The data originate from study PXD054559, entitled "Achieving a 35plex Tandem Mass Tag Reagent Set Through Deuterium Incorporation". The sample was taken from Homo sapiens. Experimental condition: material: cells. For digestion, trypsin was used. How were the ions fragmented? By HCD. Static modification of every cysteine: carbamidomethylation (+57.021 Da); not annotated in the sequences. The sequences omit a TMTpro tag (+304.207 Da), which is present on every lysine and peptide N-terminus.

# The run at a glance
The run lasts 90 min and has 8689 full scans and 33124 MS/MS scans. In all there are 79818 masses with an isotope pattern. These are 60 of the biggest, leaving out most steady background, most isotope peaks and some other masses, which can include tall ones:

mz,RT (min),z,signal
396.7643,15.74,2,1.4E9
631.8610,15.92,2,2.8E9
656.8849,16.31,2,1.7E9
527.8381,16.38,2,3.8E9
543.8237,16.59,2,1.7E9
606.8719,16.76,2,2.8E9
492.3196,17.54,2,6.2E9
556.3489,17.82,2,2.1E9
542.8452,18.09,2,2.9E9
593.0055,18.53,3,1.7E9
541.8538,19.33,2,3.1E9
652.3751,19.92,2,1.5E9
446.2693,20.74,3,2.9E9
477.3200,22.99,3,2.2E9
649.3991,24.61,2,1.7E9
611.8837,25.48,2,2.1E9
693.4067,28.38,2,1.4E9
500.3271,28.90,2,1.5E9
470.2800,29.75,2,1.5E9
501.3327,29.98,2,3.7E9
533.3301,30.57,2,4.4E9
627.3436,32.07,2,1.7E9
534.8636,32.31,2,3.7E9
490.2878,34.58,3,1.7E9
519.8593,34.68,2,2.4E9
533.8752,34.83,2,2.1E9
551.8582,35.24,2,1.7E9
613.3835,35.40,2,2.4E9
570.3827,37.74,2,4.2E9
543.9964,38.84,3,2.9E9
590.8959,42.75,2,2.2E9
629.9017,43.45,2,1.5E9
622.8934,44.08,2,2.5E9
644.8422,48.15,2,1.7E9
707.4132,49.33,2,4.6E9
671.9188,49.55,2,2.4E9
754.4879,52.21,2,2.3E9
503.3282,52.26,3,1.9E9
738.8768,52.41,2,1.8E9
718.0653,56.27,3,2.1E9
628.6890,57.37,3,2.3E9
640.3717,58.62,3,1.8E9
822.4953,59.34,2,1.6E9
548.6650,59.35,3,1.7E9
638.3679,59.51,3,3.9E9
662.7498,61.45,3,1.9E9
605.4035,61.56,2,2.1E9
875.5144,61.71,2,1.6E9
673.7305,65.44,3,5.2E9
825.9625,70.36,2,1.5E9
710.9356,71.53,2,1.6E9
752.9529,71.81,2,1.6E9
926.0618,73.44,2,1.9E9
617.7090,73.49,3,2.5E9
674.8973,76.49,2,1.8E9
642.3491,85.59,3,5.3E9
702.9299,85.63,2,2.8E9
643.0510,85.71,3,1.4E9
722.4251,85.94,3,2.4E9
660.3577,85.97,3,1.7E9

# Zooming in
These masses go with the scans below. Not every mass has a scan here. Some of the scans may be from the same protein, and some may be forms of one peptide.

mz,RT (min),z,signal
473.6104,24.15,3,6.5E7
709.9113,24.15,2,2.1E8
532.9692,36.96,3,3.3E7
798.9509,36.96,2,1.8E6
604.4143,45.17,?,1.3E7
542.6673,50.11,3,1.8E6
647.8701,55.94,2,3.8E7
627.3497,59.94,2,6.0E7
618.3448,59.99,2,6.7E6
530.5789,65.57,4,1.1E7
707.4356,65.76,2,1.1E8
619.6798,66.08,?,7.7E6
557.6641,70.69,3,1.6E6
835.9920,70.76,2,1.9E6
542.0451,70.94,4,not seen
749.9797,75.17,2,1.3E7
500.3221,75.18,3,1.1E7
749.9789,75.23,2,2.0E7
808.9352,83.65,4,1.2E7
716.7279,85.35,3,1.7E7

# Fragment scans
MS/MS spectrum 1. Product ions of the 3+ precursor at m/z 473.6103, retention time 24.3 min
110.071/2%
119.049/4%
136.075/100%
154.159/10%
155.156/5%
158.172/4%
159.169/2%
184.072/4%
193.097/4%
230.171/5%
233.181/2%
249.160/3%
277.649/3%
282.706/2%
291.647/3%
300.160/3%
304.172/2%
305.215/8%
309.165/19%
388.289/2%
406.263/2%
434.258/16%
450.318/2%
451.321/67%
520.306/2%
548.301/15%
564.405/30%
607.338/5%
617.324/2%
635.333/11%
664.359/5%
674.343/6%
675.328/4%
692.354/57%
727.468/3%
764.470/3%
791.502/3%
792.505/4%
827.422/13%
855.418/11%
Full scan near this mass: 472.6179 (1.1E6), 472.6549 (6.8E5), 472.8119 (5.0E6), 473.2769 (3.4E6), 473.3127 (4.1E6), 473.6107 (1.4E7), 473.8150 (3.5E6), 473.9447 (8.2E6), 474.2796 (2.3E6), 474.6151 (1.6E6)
Candidate peptides:
* ENSGYLK (confidence 0.99)
Ions assigned: 136.075 = Imm-Y, 282.706 = y2++, 305.215 = tag ion, 406.263 = a1, 434.258 = b1, 451.321 = y1, 520.306 = a2, 548.301 = b2, 564.405 = y2, 607.338 = a3, 617.324 = b3-H2O, 635.333 = b3, 664.359 = a4, 674.343 = b4-H2O, 675.328 = b4-NH3, 692.354 = b4, 727.468 = y3, 827.422 = a5, 855.418 = b5

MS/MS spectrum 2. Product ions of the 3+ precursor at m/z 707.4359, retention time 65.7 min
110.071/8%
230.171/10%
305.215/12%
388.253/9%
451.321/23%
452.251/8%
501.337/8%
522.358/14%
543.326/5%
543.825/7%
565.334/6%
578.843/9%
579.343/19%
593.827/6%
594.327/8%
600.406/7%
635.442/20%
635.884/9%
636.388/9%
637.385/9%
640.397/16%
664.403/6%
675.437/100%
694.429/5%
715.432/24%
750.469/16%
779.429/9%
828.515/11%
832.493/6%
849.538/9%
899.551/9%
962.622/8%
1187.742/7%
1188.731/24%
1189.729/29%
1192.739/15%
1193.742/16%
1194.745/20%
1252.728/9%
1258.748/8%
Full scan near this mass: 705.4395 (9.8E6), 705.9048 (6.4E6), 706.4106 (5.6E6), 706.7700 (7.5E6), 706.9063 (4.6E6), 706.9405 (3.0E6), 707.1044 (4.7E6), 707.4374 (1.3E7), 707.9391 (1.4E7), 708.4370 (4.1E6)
Candidate peptides:
* RPNGVSAVALLVGEK as its M+2 isotope (confidence 0.85)
* anything else (confidence 0.15)
Ions assigned: 305.215 = tag ion, 451.321 = y1, 543.326 = b8++, 543.825 = b8++ 13C, 578.843 = b9++, 579.343 = b9++ 13C, 637.385 = y3, 715.432 = y12-NH3++, 849.538 = y5, 962.622 = y6, 1252.728 = b10-NH3

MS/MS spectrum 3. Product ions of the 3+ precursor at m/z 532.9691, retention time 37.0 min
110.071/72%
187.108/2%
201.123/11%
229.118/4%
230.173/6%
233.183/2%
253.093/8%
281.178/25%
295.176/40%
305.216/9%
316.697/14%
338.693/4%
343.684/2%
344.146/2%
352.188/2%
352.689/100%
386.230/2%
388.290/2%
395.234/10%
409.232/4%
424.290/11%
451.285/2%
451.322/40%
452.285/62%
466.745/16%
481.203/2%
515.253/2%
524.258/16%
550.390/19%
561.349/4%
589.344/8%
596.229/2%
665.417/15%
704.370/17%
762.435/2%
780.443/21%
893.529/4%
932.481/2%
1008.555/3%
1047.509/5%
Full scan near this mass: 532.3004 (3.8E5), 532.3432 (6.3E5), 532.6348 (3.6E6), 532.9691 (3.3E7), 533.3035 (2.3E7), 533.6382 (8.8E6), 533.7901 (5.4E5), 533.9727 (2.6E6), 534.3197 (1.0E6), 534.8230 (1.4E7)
Candidate peptides:
* FHDIDDVK (confidence 0.99)
Ions assigned: 110.071 = Imm-H, 201.123 = int(DI-CO), 229.118 = int(DI), 253.093 = int(HD), 295.176 = b2++, 305.216 = tag ion, 343.684 = b3-H2O++, 344.146 = int(DID), 352.689 = b3++, 409.232 = b4++, 424.290 = a1, 451.322 = y1, 452.285 = b1, 466.745 = b5++, 481.203 = int(HDID), 515.253 = b6-H2O++, 524.258 = b6++, 550.390 = y2, 561.349 = a2, 589.344 = b2, 665.417 = y3, 704.370 = b3, 762.435 = y4-H2O, 780.443 = y4, 893.529 = y5, 932.481 = b5, 1008.555 = y6, 1047.509 = b6

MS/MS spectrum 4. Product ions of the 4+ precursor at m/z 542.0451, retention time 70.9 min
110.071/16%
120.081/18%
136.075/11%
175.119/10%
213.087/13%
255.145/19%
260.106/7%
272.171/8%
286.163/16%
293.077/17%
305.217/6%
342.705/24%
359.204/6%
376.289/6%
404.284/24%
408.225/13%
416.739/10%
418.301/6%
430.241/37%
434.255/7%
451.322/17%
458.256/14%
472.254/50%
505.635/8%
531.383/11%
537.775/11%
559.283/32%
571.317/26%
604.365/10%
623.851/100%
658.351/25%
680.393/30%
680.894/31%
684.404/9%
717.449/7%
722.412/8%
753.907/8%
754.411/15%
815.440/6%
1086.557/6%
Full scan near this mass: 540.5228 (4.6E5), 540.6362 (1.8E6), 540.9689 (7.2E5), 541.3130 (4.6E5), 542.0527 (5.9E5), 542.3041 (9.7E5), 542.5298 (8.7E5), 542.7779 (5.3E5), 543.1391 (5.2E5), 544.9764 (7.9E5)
Candidate peptides:
* VPVFRPMDLM(+15.99)VEASPR as its M+1 isotope (confidence 0.99)
Ions assigned: 120.081 = Imm-F, 175.119 = y1, 255.145 = y2-NH3, 272.171 = y2, 305.217 = tag ion, 359.204 = y3, 376.289 = a1, 404.284 = b1, 430.241 = y4, 559.283 = y5, 623.851 = b8++, 658.351 = y6, 680.393 = b9++, 680.894 = b9++ 13C, 753.907 = b10++, 754.411 = b10++ 13C

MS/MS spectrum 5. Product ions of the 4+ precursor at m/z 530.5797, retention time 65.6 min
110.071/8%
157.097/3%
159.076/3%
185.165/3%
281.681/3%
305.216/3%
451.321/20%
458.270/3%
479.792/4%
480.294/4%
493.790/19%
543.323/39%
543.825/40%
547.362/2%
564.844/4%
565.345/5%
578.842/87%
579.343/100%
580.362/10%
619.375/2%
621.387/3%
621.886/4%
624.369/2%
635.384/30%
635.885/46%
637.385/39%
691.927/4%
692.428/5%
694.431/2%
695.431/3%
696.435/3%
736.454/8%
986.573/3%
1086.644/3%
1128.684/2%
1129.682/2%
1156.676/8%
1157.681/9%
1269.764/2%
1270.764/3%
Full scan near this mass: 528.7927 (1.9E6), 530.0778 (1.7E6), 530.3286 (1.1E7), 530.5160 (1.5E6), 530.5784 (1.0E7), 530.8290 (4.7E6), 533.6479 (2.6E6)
Candidate peptides:
* RPNGVSAVALLVGEK as its M+1 isotope (confidence 0.99)
Ions assigned: 157.097 = int(GV), 159.076 = int(SA), 281.681 = y2-H2O++, 305.216 = tag ion, 451.321 = y1, 458.270 = b6++, 493.790 = b7++, 543.323 = b8++, 543.825 = b8++ 13C, 578.842 = b9++, 579.343 = b9++ 13C, 580.362 = y2, 619.375 = y3-H2O, 635.384 = b10++, 635.885 = b10++ 13C, 637.385 = y3, 691.927 = b11++, 692.428 = b11++ 13C, 695.431 = y11++, 736.454 = y4, 986.573 = b7, 1128.684 = a9, 1129.682 = a9 13C, 1156.676 = b9, 1157.681 = b9 13C, 1269.764 = b10, 1270.764 = b10 13C

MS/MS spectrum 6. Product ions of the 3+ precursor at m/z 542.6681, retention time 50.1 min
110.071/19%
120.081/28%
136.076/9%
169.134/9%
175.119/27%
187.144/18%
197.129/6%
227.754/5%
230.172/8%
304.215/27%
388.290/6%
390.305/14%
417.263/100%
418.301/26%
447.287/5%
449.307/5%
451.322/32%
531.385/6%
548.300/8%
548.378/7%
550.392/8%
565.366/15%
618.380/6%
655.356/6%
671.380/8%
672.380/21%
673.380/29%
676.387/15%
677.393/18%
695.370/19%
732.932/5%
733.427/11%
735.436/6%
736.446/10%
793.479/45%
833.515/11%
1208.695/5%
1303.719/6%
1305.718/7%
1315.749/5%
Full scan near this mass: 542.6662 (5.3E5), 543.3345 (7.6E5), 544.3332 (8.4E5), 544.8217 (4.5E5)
Candidate peptides:
* IFLDPEKR (confidence 0.99)
Ions assigned: 120.081 = Imm-F, 175.119 = y1, 304.215 = y2++, 390.305 = a1, 417.263 = y4++, 418.301 = b1, 565.366 = b2, 793.479 = b4, 833.515 = y4, 1208.695 = y7

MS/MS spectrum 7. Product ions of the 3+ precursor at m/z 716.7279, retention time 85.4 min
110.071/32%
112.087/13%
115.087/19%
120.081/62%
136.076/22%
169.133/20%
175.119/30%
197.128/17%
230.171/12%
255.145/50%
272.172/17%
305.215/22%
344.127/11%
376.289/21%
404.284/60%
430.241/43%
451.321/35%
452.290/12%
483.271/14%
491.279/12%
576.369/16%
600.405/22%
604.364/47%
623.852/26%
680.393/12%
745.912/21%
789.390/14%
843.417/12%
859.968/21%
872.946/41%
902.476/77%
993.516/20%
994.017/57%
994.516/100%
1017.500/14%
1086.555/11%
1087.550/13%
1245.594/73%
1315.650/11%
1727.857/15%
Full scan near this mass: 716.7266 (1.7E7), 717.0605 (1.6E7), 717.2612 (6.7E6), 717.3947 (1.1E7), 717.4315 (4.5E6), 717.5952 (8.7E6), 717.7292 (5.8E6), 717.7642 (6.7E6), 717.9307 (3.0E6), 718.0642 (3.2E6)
Candidate peptides:
* VPVFRPMDLMVEASPR (confidence 0.99)
Ions assigned: 112.087 = Imm-R-NH3, 120.081 = Imm-F, 169.133 = int(PV-CO), 175.119 = y1, 197.128 = int(PV), 255.145 = y2-NH3, 272.172 = y2, 305.215 = tag ion, 344.127 = int(PMD), 376.289 = a1, 404.284 = b1, 430.241 = y4, 452.290 = b5++, 600.405 = b3, 623.852 = b8++, 680.393 = b9++, 745.912 = b10++, 789.390 = y7, 859.968 = b12++, 872.946 = y15++, 902.476 = y8, 1017.500 = y9, 1245.594 = y11, 1727.857 = y15-NH3

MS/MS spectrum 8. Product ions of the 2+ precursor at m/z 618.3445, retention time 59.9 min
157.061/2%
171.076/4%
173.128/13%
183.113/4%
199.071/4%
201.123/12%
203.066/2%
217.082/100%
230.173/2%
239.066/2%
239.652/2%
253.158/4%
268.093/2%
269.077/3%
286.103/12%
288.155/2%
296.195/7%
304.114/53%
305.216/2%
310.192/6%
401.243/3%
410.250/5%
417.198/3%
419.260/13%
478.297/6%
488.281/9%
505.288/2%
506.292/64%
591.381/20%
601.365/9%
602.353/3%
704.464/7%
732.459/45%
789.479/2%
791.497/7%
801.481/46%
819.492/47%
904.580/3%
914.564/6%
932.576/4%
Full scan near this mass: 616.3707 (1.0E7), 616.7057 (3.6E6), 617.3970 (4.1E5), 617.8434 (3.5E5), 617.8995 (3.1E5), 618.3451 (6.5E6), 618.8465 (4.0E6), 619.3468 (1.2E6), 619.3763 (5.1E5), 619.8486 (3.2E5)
Candidate peptides:
* NSLLSLSDT(-18.01) (confidence 0.55)
* NSLLSLSD(-18.01)T (confidence 0.25)
* NSLLSLS(-18.01)DT (confidence 0.05)
Too few site-determining ions to place the modification firmly.
Ions assigned, assuming the first: 173.128 = int(SL-CO), 183.113 = int(SL-H2O), 199.071 = y2-H2O, 201.123 = int(SL), 203.066 = int(SD), 217.082 = y2, 286.103 = y3-H2O, 288.155 = int(SLS), 304.114 = y3, 305.216 = tag ion, 401.243 = int(SLLS), 417.198 = y4, 419.260 = b1, 478.297 = a2, 488.281 = b2-H2O, 506.292 = b2, 591.381 = a3, 601.365 = b3-H2O, 602.353 = b3-NH3, 704.464 = a4, 732.459 = b4, 791.497 = a5, 801.481 = b5-H2O, 819.492 = b5, 904.580 = a6, 914.564 = b6-H2O, 932.576 = b6

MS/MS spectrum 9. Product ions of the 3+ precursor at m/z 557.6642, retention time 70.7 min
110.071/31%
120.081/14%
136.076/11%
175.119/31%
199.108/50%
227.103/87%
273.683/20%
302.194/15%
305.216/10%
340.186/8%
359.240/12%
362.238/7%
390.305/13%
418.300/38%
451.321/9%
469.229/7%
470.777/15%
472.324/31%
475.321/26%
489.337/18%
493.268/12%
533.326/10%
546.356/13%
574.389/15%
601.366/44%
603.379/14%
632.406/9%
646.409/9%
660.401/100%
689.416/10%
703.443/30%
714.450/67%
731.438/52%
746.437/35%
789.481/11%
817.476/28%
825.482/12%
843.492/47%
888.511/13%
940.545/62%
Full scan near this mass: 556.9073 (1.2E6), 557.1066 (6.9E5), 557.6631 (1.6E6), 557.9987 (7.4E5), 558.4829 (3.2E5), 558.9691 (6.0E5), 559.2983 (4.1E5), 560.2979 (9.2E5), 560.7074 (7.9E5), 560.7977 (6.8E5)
Candidate peptides:
* IAGGGAPEIELALR (confidence 0.99)
Ions assigned: 175.119 = y1, 199.108 = int(PE-CO), 227.103 = int(PE), 305.216 = tag ion, 340.186 = int(PEI), 359.240 = y3, 390.305 = a1, 418.300 = b1, 469.229 = int(PEIE), 470.777 = y8++, 472.324 = y4, 489.337 = b2, 546.356 = b3, 601.366 = y5, 603.379 = b4, 632.406 = a5, 660.401 = b5, 703.443 = a6, 714.450 = y6, 731.438 = b6, 825.482 = y7-H2O, 843.492 = y7, 940.545 = y8

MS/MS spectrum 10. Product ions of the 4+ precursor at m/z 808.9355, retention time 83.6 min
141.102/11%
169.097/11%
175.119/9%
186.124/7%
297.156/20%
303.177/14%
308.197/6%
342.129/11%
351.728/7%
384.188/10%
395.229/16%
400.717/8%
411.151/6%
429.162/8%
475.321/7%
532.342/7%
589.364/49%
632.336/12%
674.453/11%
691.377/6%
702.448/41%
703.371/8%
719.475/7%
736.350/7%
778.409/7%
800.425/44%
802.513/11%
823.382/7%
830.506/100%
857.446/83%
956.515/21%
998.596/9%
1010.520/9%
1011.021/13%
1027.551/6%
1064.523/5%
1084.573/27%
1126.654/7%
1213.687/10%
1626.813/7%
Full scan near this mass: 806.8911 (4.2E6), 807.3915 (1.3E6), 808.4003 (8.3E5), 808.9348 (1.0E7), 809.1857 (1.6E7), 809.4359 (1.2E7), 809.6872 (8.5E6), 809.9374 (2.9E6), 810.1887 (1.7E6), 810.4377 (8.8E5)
Candidate peptides:
* GLGGLQPAQSPPLSPEDSLGAVGPASLEQR (confidence 0.99)
Ions assigned: 141.102 = int(PA-CO), 169.097 = int(PA), 175.119 = y1, 297.156 = int(QPA), 303.177 = y2, 308.197 = int(PPL), 342.129 = int(PED), 384.188 = int(PAQS), 395.229 = int(SPPL), 400.717 = y7++, 429.162 = int(SPED), 475.321 = b2, 532.342 = b3, 589.364 = b4, 632.336 = y5, 674.453 = a5, 702.448 = b5, 703.371 = y6, 800.425 = y7, 802.513 = a6, 830.506 = b6, 857.446 = y8, 956.515 = y9, 998.596 = b8, 1010.520 = y20++, 1011.021 = y20++ 13C, 1027.551 = y10, 1084.573 = y11, 1126.654 = b9, 1213.687 = b10

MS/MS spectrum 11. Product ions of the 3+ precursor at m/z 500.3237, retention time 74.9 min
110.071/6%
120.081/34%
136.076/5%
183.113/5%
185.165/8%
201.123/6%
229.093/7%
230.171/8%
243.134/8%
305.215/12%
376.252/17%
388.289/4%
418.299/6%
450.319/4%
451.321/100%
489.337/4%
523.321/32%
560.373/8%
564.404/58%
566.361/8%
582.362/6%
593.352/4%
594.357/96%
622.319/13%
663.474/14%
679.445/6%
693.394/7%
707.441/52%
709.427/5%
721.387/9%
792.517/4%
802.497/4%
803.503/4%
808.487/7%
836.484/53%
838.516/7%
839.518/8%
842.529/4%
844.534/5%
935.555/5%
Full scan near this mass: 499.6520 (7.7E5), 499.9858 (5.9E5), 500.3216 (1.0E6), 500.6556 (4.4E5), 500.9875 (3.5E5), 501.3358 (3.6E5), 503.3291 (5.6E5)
Candidate peptides:
* AFALEVIK (confidence 0.99)
Ions assigned: 120.081 = Imm-F, 243.134 = int(LE), 305.215 = tag ion, 376.252 = b1, 451.321 = y1, 523.321 = b2, 564.404 = y2, 566.361 = a3, 594.357 = b3, 663.474 = y3, 679.445 = a4, 707.441 = b4, 792.517 = y4, 808.487 = a5, 836.484 = b5, 935.555 = b6

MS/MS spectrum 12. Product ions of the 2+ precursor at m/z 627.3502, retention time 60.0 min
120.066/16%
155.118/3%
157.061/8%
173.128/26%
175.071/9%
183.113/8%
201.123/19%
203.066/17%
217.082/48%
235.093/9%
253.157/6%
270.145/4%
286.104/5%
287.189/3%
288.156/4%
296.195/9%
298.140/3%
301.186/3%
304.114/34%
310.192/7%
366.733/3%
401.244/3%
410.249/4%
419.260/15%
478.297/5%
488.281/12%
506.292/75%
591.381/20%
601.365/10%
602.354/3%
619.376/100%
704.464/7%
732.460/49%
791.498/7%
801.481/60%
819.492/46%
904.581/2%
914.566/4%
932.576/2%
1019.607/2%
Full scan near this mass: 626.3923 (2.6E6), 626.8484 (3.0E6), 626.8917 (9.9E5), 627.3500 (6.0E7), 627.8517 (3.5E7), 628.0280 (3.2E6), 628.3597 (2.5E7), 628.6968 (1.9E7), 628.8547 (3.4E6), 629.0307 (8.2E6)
Candidate peptides:
* NSLLSLSDT (confidence 0.99)
Ions assigned: 120.066 = y1, 173.128 = int(SL-CO), 175.071 = int(SD-CO), 183.113 = int(SL-H2O), 201.123 = int(SL), 203.066 = int(SD), 217.082 = y2-H2O, 235.093 = y2, 270.145 = int(SLS-H2O), 288.156 = int(SLS), 304.114 = y3-H2O, 401.244 = int(SLLS), 419.260 = b1, 478.297 = a2, 488.281 = b2-H2O, 506.292 = b2, 591.381 = a3, 601.365 = b3-H2O, 602.354 = b3-NH3, 619.376 = b3, 704.464 = a4, 732.460 = b4, 791.498 = a5, 801.481 = b5-H2O, 819.492 = b5, 904.581 = a6, 914.566 = b6-H2O, 932.576 = b6, 1019.607 = b7

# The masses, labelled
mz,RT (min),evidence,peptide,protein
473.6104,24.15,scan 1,ENSGYLK,TOMM70
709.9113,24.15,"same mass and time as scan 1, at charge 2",ENSGYLK,TOMM70
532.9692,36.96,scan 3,FHDIDDVK,PPA2
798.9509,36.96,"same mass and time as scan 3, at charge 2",FHDIDDVK,PPA2
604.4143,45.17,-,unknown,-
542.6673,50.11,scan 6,IFLDPEKR,PLOD1
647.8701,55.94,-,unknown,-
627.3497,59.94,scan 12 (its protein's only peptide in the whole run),NSLLSLSDT,EIF3M (rests on one peptide)
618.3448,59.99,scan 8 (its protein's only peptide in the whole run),NSLLSLSDT(-18.01) (site uncertain),EIF3M (rests on one peptide)
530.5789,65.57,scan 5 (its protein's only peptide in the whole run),RPNGVSAVALLVGEK as its M+1 isotope,C9orf78 (rests on one peptide)
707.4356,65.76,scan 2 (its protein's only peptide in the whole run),RPNGVSAVALLVGEK as its M+2 isotope,C9orf78 (rests on one peptide)
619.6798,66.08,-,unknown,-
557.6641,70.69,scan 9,IAGGGAPEIELALR,CCT4
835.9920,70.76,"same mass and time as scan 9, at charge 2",IAGGGAPEIELALR,CCT4
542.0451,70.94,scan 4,VPVFRPMDLM(+15.99)VEASPR as its M+1 isotope,PPP2R2A
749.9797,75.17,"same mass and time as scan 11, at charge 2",AFALEVIK,PPA2
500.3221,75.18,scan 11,AFALEVIK,PPA2
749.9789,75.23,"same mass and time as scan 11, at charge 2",AFALEVIK,PPA2
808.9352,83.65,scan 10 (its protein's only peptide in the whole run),GLGGLQPAQSPPLSPEDSLGAVGPASLEQR,SLC19A1 (rests on one peptide)
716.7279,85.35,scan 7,VPVFRPMDLMVEASPR,PPP2R2A

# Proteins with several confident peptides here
- Scans 3 and 11: 2 peptides of Inorganic pyrophosphatase 2, mitochondrial (PPA2, Q9H2U2). These scans cover residues 217-224 and 262-269 of its 334 residues.